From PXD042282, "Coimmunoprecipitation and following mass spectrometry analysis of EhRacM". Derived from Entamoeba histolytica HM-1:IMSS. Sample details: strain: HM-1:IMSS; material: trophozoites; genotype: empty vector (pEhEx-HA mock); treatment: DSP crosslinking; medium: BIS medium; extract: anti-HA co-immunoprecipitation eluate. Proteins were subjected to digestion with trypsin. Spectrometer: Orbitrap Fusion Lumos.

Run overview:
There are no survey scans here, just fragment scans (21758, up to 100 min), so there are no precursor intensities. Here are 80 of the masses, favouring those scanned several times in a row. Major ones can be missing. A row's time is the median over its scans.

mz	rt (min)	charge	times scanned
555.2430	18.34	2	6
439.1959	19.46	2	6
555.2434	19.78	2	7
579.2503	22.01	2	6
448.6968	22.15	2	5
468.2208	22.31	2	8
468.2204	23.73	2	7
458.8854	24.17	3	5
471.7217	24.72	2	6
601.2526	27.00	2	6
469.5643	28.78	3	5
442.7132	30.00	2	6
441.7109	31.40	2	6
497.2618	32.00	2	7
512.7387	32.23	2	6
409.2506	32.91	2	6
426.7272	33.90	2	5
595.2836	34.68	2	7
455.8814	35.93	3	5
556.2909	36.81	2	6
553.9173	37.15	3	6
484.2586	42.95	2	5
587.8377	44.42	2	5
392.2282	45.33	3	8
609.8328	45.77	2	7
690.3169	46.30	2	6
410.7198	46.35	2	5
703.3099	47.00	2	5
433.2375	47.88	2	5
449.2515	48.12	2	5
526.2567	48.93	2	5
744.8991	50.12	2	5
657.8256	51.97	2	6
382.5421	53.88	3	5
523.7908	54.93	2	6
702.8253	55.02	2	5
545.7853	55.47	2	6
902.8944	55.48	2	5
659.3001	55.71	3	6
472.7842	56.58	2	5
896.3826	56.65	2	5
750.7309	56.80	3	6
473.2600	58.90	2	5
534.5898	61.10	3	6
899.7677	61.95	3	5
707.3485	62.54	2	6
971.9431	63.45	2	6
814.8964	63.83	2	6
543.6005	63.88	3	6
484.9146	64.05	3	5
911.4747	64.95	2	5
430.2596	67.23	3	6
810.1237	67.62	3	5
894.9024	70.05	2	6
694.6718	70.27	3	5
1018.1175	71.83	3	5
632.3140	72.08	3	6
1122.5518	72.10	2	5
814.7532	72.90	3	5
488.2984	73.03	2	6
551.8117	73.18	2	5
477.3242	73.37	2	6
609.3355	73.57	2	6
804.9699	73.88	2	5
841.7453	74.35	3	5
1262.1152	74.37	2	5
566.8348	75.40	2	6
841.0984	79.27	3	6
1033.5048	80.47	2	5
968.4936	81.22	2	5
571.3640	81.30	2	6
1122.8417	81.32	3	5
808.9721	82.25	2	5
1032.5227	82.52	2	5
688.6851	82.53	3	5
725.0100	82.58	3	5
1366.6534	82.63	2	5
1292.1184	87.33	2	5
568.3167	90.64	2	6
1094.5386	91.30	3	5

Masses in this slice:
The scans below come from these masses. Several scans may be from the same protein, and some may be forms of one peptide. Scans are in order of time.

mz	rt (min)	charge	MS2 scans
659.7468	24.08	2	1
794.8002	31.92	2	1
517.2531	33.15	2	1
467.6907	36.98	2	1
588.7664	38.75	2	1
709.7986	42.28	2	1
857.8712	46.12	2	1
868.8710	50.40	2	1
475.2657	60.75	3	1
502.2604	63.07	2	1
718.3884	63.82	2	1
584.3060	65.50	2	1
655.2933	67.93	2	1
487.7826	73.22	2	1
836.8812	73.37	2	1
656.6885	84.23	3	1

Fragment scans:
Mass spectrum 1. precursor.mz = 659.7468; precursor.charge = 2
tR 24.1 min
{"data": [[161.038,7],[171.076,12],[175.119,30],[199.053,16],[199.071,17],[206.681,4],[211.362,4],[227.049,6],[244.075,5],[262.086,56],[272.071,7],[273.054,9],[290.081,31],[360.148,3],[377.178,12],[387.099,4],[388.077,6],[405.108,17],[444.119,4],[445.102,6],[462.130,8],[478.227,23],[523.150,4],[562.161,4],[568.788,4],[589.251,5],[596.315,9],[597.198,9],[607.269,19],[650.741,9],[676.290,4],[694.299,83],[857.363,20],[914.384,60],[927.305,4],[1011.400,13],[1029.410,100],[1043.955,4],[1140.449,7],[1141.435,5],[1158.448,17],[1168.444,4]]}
Best hit: C(+57.02)EDGYSETSDR
Confidence: 99%
Source protein: Tyrosine kinase, putative (EHI_138750, C4M4I1)
Assignments: y1 +R 175.119, y3 +SD 377.178, y4 +T 478.227, y5 +E 607.269, y6 +S 694.299, y7 +Y 857.363, y8 +G 914.384, y9 +D 1029.410, y10 +E 1158.448, b2 +C(+57.02)E 290.081, b3 +D 405.108, b4 +G 462.130, y3-NH3 360.148, y5-H2O 589.251, y6-H2O 676.290, y9-H2O 1011.400, y10-H2O 1140.449, y10-NH3 1141.435, b2-H2O 272.071, b3-H2O 387.099, b4-H2O 444.119, a2 262.086, prec-H2O 2+ 650.741

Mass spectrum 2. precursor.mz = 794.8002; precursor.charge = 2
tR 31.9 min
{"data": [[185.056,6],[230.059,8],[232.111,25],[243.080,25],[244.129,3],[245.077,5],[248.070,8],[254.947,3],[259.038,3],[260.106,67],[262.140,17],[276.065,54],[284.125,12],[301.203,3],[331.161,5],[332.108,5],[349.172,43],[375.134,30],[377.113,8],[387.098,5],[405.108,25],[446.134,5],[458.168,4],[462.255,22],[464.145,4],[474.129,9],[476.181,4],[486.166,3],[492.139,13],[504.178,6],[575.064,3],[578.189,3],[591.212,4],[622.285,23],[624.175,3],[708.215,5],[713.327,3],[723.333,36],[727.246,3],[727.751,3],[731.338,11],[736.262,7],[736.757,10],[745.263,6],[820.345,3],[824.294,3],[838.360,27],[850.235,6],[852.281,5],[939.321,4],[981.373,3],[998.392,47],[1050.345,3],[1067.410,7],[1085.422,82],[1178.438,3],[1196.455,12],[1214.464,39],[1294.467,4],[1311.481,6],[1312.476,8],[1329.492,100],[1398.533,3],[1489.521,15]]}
Best hit: VC(+57.02)DESC(+57.02)DTC(+57.02)LSDK
Confidence: 99%
Source protein: Tyrosine kinase, putative (EHI_138750, C4M4I1)
Assignments: y2 +DK 262.140, y3 +S 349.172, y4 +L 462.255, y5 +C(+57.02) 622.285, y6 +T 723.333, y7 +D 838.360, y8 +C(+57.02) 998.392, y9 +S 1085.422, y10 +E 1214.464, y11 +D 1329.492, y12 +C(+57.02) 1489.521, y12 2+ 745.263, b2 +VC(+57.02) 260.106, b3 +D 375.134, b4 +E 504.178, b5 +S 591.212, y2-H2O 244.129, y3-H2O 331.161, y7-H2O 820.345, y8-NH3 981.373, y9-H2O 1067.410, y10-H2O 1196.455, y11-H2O 1311.481, y11-NH3 1312.476, y12-H2O 2+ 736.262, y12-NH3 2+ 736.757, b4-H2O 486.166, a2 232.111, a4 476.181, internal SC(+57.02)-H2O 230.059, internal DE 245.077, internal SC(+57.02) 248.070, internal C(+57.02)D 276.065, internal DES 332.108, internal ESC(+57.02) 377.113, internal C(+57.02)DE-H2O 387.098, internal C(+57.02)DE 405.108, internal SC(+57.02)DT 464.145, internal C(+57.02)DES 492.139

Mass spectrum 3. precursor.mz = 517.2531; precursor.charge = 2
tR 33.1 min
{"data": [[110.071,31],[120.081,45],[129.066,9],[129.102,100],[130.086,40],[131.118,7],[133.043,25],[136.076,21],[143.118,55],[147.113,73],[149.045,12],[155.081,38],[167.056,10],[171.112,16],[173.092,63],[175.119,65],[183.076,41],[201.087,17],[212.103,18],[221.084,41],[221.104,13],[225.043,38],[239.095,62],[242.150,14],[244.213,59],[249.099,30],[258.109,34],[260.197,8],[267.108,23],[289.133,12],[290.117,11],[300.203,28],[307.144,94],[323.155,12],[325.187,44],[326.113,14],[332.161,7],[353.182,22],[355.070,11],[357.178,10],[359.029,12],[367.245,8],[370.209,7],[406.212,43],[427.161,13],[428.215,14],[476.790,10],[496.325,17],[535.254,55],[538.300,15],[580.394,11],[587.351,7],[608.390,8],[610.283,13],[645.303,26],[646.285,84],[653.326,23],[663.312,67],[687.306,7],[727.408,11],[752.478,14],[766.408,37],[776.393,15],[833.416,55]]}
Best hit: EAGLQEVC(+57.02)K
Confidence: 99%
Source protein: Tyrosine kinase, putative (EHI_138750, C4M4I1)
Assignments: y1 +K 147.113, y2 +C(+57.02) 307.144, y3 +V 406.212, y4 +E 535.254, y5 +Q 663.312, y5 2+ 332.161, y6 +L 776.393, y7 +G 833.416, b2 +EA 201.087, b3 +G 258.109, y1-H2O 129.102, y1-NH3 130.086, y2-H2O 289.133, y2-NH3 290.117, y5-H2O 645.303, y5-NH3 646.285, y5-H2O 2+ 323.155, b2-H2O 183.076, b4-H2O 353.182, b6-H2O 610.283, a2 173.092, internal AG 129.066, internal GL-CO 143.118, internal GL 171.112, internal LQ 242.150, internal QEV 357.178, internal AGLQ 370.209, internal GLQE 428.215, imm(C(cam)) 133.043

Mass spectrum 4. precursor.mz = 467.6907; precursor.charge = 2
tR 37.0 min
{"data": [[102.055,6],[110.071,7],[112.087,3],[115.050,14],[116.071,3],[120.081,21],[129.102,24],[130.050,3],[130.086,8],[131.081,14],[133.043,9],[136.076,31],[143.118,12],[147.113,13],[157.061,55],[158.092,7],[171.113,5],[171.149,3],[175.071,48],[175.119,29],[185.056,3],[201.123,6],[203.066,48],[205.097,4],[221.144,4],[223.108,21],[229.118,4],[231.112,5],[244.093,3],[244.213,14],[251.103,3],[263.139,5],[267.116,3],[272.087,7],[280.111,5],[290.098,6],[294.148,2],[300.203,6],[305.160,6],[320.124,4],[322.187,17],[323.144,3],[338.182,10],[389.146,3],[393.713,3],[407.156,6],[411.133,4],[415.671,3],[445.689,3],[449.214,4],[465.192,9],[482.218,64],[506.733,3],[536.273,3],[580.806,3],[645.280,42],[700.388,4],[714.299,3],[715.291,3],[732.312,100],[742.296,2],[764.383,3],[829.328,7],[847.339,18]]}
Best hit: SDSYC(+57.02)FR
Confidence: 99%
Source protein: Tyrosine kinase, putative (EHI_138750, C4M4I1)
Assignments: y1 +R 175.119, y2 +F 322.187, y3 +C(+57.02) 482.218, y4 +Y 645.280, y4 2+ 323.144, y5 +S 732.312, y6 +D 847.339, b2 +SD 203.066, b3 +S 290.098, y1-NH3 158.092, y2-NH3 305.160, y3-NH3 465.192, y5-H2O 714.299, y5-NH3 715.291, y6-H2O 829.328, b2-H2O 185.056, b3-H2O 272.087, a2 175.071, internal SY-CO 223.108, internal SY 251.103, internal SYC(+57.02) 411.133, imm(R-NH3) 112.087, imm(F) 120.081, imm(C(cam)) 133.043, imm(Y) 136.076

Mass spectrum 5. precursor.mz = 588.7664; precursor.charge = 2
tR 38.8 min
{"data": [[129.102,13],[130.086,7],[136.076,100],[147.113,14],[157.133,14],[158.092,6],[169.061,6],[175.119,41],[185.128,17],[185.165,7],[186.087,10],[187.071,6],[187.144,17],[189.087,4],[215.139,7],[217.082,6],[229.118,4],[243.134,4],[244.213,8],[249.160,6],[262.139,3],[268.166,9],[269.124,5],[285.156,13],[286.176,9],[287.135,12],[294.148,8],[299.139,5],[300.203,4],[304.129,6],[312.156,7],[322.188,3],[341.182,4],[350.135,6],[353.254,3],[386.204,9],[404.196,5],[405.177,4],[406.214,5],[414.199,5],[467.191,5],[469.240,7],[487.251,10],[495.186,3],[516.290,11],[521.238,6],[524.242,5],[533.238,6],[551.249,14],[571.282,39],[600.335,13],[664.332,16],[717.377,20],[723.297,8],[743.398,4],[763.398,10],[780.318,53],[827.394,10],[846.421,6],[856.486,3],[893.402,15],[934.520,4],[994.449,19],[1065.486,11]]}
Best hit: EGYYIEQM(+15.99)K
Confidence: 99%
Source protein: Tyrosine kinase, putative (EHI_138750, C4M4I1)
Assignments: y1 +K 147.113, y2 +M(+15.99) 294.148, y4 +EQ 551.249, y5 +I 664.332, y6 +Y 827.394, y6 2+ 414.199, y8 2+ +GY 524.242, b2 +EG 187.071, b3 +Y 350.135, y1-H2O 129.102, y1-NH3 130.086, y3-H2O 404.196, y3-NH3 405.177, y4-CH4SO 487.251, y4-H2O 533.238, y5-CH4SO 600.335, y6-CH4SO 763.398, b2-H2O 169.061, b4-H2O 495.186, imm(Y) 136.076

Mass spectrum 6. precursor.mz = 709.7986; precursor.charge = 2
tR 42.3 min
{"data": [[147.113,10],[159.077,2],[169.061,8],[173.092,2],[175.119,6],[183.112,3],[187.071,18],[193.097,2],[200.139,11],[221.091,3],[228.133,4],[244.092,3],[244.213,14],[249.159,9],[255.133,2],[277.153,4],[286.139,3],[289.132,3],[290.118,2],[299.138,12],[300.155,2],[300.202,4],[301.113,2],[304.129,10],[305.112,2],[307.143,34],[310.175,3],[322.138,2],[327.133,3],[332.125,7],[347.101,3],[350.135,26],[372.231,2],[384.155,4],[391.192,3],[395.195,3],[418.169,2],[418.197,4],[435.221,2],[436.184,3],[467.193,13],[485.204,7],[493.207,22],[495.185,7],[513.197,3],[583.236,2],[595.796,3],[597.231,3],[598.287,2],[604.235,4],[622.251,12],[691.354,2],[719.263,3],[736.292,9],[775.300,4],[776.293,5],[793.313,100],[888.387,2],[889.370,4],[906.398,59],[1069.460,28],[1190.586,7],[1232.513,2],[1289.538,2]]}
Best hit: EGYYLGNEGEC(+57.02)K
Confidence: 99%
Source protein: Tyrosine kinase, putative (EHI_138750, C4M4I1)
Assignments: y1 +K 147.113, y2 +C(+57.02) 307.143, y3 +E 436.184, y4 +G 493.207, y5 +E 622.251, y6 +N 736.292, y7 +G 793.313, y8 +L 906.398, y9 +Y 1069.460, y10 +Y 1232.513, y11 +G 1289.538, b2 +EG 187.071, b3 +Y 350.135, b4 +Y 513.197, y2-H2O 289.132, y2-NH3 290.118, y5-H2O 604.235, y6-NH3 719.263, y7-H2O 775.300, y7-NH3 776.293, y8-H2O 888.387, y8-NH3 889.370, b2-H2O 169.061, b3-H2O 332.125, b4-H2O 495.185, a2 159.077, a3 322.138, a4 485.204, internal GY-CO 193.097, internal GY 221.091, internal NE 244.092, internal YL-CO 249.159, internal YL 277.153, internal YY-CO 299.138, internal GNE 301.113, internal YY 327.133, internal GEC(+57.02) 347.101, internal GYY 384.155

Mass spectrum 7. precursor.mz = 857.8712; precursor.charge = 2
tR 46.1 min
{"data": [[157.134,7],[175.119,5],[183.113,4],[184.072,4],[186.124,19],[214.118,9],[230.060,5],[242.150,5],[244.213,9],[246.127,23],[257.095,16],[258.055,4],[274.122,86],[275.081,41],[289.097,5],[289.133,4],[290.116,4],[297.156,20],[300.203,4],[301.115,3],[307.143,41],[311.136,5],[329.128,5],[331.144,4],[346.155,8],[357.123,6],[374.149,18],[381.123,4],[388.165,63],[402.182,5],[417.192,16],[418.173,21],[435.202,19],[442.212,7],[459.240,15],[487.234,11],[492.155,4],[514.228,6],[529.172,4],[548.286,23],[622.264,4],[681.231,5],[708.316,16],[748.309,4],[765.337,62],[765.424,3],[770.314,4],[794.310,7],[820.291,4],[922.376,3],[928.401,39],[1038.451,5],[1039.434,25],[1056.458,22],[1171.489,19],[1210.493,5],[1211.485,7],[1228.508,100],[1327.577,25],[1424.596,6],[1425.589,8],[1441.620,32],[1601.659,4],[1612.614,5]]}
Best hit: IC(+57.02)NVGDQYGC(+57.02)LQC(+57.02)K
Confidence: 99%
Source protein: Tyrosine kinase, putative (EHI_138750, C4M4I1)
Assignments: y2 +C(+57.02)K 307.143, y3 +Q 435.202, y4 +L 548.286, y5 +C(+57.02) 708.316, y6 +G 765.337, y7 +Y 928.401, y8 +Q 1056.458, y9 +D 1171.489, y10 +G 1228.508, y11 +V 1327.577, y12 +N 1441.620, y13 +C(+57.02) 1601.659, b2 +IC(+57.02) 274.122, b3 +N 388.165, b4 +V 487.234, y2-H2O 289.133, y2-NH3 290.116, y3-H2O 417.192, y3-NH3 418.173, y6-NH3 748.309, y8-NH3 1039.434, y10-H2O 1210.493, y10-NH3 1211.485, y12-NH3 1424.596, b7-NH3 770.314, a2 246.127, a4 459.240, internal NV-CO 186.124, internal NV 214.118, internal LQ 242.150, internal C(+57.02)N 275.081, internal QC(+57.02) 289.097, internal GDQ 301.115, internal GC(+57.02)L 331.144, internal C(+57.02)NV 374.149, internal YGC(+57.02) 381.123, internal C(+57.02)LQ 402.182, y12-NH3 M+1 1425.589

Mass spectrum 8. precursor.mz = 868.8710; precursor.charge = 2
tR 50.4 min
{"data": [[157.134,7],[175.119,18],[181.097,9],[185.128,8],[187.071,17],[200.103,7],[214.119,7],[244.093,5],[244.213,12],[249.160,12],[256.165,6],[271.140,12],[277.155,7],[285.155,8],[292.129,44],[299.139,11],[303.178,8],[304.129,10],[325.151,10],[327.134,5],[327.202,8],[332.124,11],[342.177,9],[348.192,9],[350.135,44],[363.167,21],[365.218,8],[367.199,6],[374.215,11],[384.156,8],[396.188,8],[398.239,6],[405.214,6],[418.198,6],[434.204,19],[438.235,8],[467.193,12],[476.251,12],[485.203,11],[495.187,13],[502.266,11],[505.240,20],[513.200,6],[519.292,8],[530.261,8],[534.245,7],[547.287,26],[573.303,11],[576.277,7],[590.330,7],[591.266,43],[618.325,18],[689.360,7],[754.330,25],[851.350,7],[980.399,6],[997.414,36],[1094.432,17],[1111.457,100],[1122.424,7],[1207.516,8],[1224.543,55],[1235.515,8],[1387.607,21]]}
Best hit: EGYYLNENYGC(+57.02)AQR
Confidence: 99%
Source protein: Tyrosine kinase, putative (EHI_138750, C4M4I1)
Assignments: y1 +R 175.119, y2 +Q 303.178, y3 +A 374.215, y4 +C(+57.02) 534.245, y5 +G 591.266, y6 +Y 754.330, y8 +EN 997.414, y9 +N 1111.457, y10 +L 1224.543, y11 +Y 1387.607, b2 +EG 187.071, b3 +Y 350.135, b4 +Y 513.200, y9-NH3 1094.432, y10-NH3 1207.516, b3-H2O 332.124, b4-H2O 495.187, b7-H2O 851.350, a4 485.203, internal AQ 200.103, internal NE 244.093, internal YL-CO 249.160, internal YL 277.155, internal YY-CO 299.139, internal YY 327.134, internal GYY 384.156

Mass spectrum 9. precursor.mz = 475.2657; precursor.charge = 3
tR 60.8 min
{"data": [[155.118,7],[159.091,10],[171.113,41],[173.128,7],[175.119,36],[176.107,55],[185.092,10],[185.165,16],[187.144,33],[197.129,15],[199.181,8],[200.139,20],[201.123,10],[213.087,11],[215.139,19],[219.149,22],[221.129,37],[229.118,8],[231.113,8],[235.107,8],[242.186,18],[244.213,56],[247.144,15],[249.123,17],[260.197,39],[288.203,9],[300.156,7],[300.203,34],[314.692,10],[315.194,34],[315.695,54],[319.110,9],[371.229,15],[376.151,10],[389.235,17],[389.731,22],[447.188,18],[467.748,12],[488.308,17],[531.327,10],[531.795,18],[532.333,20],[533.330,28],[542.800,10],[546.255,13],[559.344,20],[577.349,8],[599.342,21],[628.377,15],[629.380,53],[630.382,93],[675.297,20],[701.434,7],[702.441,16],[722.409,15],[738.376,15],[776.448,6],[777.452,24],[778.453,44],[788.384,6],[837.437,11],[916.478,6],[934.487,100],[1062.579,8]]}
Best hit: FTLKPDYAVELK
Confidence: 99%
Source protein: Tyrosine kinase, putative (EHI_138750, C4M4I1)
Assignments: y2 +LK 260.197, y3 +E 389.235, y4 +V 488.308, y5 +A 559.344, y6 +Y 722.409, y7 +D 837.437, y8 +P 934.487, y8 2+ 467.748, y9 +K 1062.579, y9 2+ 531.795, b2 +FT 249.123, y2-H2O 242.186, y3-H2O 371.229, y8-H2O 916.478, b2-H2O 231.113, a2 221.129, internal AVE 300.156, internal PDY 376.151, internal PDYA 447.188, internal PDYAV 546.255, internal PDYAVE 675.297

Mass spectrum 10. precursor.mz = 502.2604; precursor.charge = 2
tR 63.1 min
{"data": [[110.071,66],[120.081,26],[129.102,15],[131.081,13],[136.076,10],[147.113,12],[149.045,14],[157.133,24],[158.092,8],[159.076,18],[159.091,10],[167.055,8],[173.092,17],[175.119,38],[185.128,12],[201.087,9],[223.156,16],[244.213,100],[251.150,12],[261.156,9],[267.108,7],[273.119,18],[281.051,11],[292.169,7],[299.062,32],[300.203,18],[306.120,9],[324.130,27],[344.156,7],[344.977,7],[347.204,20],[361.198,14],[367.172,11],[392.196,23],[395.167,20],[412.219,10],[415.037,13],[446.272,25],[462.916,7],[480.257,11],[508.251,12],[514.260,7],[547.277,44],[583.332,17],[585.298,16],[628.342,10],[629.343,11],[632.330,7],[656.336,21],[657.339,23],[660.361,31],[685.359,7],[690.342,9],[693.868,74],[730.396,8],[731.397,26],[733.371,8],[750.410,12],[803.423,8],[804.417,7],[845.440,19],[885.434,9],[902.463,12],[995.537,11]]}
Best hit: TGNALWWR
Confidence: 99%
Source protein: Tyrosine kinase, putative (EHI_138750, C4M4I1)
Assignments: y1 +R 175.119, y2 +W 361.198, y3 +W 547.277, y4 +L 660.361, y5 +A 731.397, y6 +N 845.440, y7 +G 902.463, b2 +TG 159.076, b3 +N 273.119, b4 +A 344.156, y1-NH3 158.092, y7-NH3 885.434, a2 131.081, imm(W) 159.091
Probable second peptide in the scan: RDELAAIETELNK [z=3] - y1 147.113, y2 261.156, b4 514.260, b5 585.298, b6 656.336, y6 733.371

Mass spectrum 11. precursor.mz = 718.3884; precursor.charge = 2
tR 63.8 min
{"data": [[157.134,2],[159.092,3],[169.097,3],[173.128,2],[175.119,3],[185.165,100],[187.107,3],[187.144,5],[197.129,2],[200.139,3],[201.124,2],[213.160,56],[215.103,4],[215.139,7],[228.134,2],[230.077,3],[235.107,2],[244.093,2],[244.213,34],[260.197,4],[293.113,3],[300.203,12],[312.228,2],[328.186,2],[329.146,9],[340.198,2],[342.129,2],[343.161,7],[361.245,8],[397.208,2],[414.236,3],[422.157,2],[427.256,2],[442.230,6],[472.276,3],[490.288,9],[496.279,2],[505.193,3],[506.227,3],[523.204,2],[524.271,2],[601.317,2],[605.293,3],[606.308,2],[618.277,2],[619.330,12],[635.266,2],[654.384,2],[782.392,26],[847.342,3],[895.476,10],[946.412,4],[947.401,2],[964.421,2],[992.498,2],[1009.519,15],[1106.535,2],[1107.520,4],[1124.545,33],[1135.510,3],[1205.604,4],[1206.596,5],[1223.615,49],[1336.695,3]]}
Best hit: VIVDNLYEETIK
Confidence: 99%
Source protein: Tyrosine kinase, putative (EHI_138750, C4M4I1)
Assignments: y2 +IK 260.197, y3 +T 361.245, y4 +E 490.288, y5 +E 619.330, y6 +Y 782.392, y7 +L 895.476, y8 +N 1009.519, y9 +D 1124.545, y10 +V 1223.615, y11 +I 1336.695, b2 +VI 213.160, b3 +V 312.228, b4 +D 427.256, b6 +NL 654.384, y4-H2O 472.276, y5-H2O 601.317, y8-NH3 992.498, y9-H2O 1106.535, y9-NH3 1107.520, y10-H2O 1205.604, y10-NH3 1206.596, b5-NH3 524.271, a2 185.165, internal VD-CO 187.107, internal TI-CO 187.144, internal TI-H2O 197.129, internal NL-CO 200.139, internal VD 215.103, internal TI 215.139, internal NL 228.134, internal DN 230.077, internal YE 293.113, internal IVD 328.186, internal VDN 329.146, internal DNL 343.161, internal YEE 422.157, internal IVDN 442.230, internal DNLY 506.227, internal YEET 523.204

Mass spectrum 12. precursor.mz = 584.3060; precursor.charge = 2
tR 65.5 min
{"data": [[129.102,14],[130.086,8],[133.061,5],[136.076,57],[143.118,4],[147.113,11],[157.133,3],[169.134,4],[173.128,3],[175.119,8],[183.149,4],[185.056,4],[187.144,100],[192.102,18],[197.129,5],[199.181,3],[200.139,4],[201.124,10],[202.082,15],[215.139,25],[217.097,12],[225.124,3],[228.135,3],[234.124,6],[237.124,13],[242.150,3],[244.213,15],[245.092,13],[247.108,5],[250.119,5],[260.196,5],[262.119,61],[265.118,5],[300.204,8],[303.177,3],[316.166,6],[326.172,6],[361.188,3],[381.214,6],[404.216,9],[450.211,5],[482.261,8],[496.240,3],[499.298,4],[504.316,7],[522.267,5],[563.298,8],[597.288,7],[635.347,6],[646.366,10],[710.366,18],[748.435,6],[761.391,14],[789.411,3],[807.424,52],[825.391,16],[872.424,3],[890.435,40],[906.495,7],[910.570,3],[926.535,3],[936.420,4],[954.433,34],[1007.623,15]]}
Best hit: FNVPIDTSFK
Confidence: 99%
Source protein: Tyrosine kinase, putative (EHI_138750, C4M4I1)
Assignments: y1 +K 147.113, y3 +SF 381.214, y4 +T 482.261, y5 +D 597.288, y6 +I 710.366, y7 +P 807.424, y7 2+ 404.216, y8 +V 906.495, b2 +FN 262.119, b3 +V 361.188, y1-H2O 129.102, y1-NH3 130.086, y7-H2O 789.411, b2-NH3 245.092, a2 234.124, internal PID 326.172
Probable second peptide in the scan: TLEDFLM(+15.99)QR [z=2] - y1 175.119, b2 215.139, y2 303.177, y3 450.211, y4 563.298, y6 825.391, y7 954.433

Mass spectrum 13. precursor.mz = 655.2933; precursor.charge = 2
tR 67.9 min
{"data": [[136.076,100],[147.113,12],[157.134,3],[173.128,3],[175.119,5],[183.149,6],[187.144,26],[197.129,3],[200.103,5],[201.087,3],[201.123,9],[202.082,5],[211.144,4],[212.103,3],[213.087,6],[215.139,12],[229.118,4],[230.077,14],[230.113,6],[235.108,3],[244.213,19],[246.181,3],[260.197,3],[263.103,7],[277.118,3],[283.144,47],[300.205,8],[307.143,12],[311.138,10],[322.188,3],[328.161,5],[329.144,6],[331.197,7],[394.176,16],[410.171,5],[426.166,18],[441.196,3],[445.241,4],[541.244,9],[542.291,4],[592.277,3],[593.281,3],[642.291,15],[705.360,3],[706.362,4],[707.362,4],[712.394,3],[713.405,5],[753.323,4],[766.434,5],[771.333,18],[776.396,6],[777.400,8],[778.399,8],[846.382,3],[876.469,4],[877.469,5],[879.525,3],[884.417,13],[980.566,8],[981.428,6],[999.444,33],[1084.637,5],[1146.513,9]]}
Best hit: YFDIETFSC(+57.02)K
Confidence: 99%
Source protein: Tyrosine kinase, putative (EHI_138750, C4M4I1)
Assignments: y1 +K 147.113, y2 +C(+57.02) 307.143, y3 +S 394.176, y4 +F 541.244, y5 +T 642.291, y6 +E 771.333, y7 +I 884.417, y8 +D 999.444, y9 +F 1146.513, b2 +YF 311.138, b3 +D 426.166, y6-H2O 753.323, y8-H2O 981.428, a2 283.144, internal DI-CO 201.123, internal DI 229.118, internal FS 235.108, internal FD 263.103, imm(Y) 136.076

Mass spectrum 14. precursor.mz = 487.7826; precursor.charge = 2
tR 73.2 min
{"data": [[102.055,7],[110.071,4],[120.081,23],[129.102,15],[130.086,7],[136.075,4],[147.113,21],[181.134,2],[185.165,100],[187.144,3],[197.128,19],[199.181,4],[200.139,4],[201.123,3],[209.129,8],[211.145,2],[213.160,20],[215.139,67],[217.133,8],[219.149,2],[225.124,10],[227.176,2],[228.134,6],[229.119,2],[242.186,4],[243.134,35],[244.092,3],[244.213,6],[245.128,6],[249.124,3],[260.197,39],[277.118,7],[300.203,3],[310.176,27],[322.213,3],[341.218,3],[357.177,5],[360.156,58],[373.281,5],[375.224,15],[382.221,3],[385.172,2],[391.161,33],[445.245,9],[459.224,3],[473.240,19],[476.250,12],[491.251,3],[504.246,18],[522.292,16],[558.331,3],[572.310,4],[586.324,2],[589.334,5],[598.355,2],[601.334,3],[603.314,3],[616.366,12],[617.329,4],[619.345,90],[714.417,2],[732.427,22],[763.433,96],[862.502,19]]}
Best hit: ELLPFDLK
Confidence: 99%
Source protein: Tyrosine kinase, putative (EHI_138750, C4M4I1)
Assignments: y1 +K 147.113, y2 +L 260.197, y3 +D 375.224, y4 +F 522.292, y5 +P 619.345, y5 2+ 310.176, y6 +L 732.427, b2 +EL 243.134, y1-H2O 129.102, y1-NH3 130.086, y2-H2O 242.186, y5-H2O 601.334, y6-H2O 714.417, b2-H2O 225.124, a1 102.055, a2 215.139, internal LL-CO 199.181, internal DL-CO 201.123, internal LP 211.145, internal PF-CO 217.133, internal LL 227.176, internal DL 229.119, internal PF 245.128, internal PFD 360.156, internal LPFD 473.240, imm(F) 120.081

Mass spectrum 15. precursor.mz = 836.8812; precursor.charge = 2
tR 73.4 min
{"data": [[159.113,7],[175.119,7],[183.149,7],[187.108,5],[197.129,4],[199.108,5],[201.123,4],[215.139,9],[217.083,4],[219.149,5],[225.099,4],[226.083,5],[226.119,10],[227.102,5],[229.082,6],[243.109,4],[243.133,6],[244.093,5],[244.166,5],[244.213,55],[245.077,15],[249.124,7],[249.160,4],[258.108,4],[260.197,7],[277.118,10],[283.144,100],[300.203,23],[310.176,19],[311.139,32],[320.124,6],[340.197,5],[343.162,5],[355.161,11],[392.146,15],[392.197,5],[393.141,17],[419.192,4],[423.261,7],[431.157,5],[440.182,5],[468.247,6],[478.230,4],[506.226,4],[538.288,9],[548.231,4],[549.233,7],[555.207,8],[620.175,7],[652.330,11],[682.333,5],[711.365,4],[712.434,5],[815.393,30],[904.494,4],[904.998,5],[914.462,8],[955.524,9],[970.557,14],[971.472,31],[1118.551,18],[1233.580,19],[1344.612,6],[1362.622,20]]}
Best hit: YFEDFGVYNDIYK
Confidence: 99%
Source protein: Tyrosine kinase, putative (EHI_138750, C4M4I1)
Assignments: y2 +YK 310.176, y3 +I 423.261, y4 +D 538.288, y5 +N 652.330, y6 +Y 815.393, y7 +V 914.462, y9 +FG 1118.551, y10 +D 1233.580, y11 +E 1362.622, b2 +YF 311.139, b3 +E 440.182, b4 +D 555.207, y11-H2O 1344.612, a2 283.144, internal ED-CO 217.083, internal ED 245.077, internal FE-CO 249.124, internal FE 277.118, internal DFG 320.124, internal NDI 343.162, internal FED 392.146, internal YND 393.141, internal DFGV 419.192, internal YNDI 506.226

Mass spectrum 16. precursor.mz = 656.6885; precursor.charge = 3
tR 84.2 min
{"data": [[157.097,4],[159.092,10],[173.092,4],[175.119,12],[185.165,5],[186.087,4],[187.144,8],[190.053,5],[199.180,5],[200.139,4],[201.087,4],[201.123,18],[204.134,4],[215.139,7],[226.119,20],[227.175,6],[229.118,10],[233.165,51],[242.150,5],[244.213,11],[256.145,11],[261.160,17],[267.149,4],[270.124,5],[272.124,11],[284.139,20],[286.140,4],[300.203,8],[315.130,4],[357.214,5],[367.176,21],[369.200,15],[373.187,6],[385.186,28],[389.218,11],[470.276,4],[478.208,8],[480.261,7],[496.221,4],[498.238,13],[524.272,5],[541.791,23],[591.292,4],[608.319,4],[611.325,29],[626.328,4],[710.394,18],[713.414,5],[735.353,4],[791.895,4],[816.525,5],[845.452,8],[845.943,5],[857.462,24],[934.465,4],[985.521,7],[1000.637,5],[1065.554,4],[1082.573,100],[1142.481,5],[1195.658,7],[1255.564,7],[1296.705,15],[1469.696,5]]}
Best hit: FIQPWTIPQFVIEGHR
Confidence: 99%
Source protein: Tyrosine kinase, putative (EHI_138750, C4M4I1)
Assignments: y1 +R 175.119, y3 +GH 369.200, y4 +E 498.238, y5 +I 611.325, y6 +V 710.394, y7 +F 857.462, y8 +Q 985.521, y9 +P 1082.573, y9 2+ 541.791, y10 +I 1195.658, y11 +T 1296.705, b2 +FI 261.160, b3 +Q 389.218, y9-NH3 1065.554, y14-H2O 2+ 845.452, y14-NH3 2+ 845.943, a2 233.165, internal TI-CO 187.144, internal TI 215.139, internal QP 226.119, internal IQ 242.150, internal PW-CO 256.145, internal PW 284.139, internal PWT-H2O 367.176, internal PQF 373.187, internal PWT 385.186, imm(W) 159.092

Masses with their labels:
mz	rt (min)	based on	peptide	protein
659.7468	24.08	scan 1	C(+57.02)EDGYSETSDR	Tyrosine kinase, putative (C4M4I1)
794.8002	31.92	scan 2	VC(+57.02)DESC(+57.02)DTC(+57.02)LSDK	Tyrosine kinase, putative (C4M4I1)
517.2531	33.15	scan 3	EAGLQEVC(+57.02)K	Tyrosine kinase, putative (C4M4I1)
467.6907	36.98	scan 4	SDSYC(+57.02)FR	Tyrosine kinase, putative (C4M4I1)
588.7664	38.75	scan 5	EGYYIEQM(+15.99)K	Tyrosine kinase, putative (C4M4I1)
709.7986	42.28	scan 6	EGYYLGNEGEC(+57.02)K	Tyrosine kinase, putative (C4M4I1)
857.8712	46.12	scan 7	IC(+57.02)NVGDQYGC(+57.02)LQC(+57.02)K	Tyrosine kinase, putative (C4M4I1)
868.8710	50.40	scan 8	EGYYLNENYGC(+57.02)AQR	Tyrosine kinase, putative (C4M4I1)
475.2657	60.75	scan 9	FTLKPDYAVELK	Tyrosine kinase, putative (C4M4I1)
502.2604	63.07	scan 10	TGNALWWR	Tyrosine kinase, putative (C4M4I1)
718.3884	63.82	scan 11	VIVDNLYEETIK	Tyrosine kinase, putative (C4M4I1)
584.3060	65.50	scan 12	FNVPIDTSFK	Tyrosine kinase, putative (C4M4I1)
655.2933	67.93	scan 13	YFDIETFSC(+57.02)K	Tyrosine kinase, putative (C4M4I1)
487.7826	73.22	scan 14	ELLPFDLK	Tyrosine kinase, putative (C4M4I1)
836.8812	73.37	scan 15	YFEDFGVYNDIYK	Tyrosine kinase, putative (C4M4I1)
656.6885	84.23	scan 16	FIQPWTIPQFVIEGHR	Tyrosine kinase, putative (C4M4I1)

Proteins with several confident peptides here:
- Scans 1, 2, 3, 4, 5, 6, 7, 8, 9, 10, 11, 12, 13, 14, 15 and 16: 16 peptides of Tyrosine kinase, putative (EHI_138750, C4M4I1). These scans cover residues 51-73, 85-93, 153-162, 276-287, 298-304, 326-339, 356-365, 422-434, 466-478, 491-498, 604-614, 701-712, 742-753, 892-899 and 1011-1026 of its 1088 residues.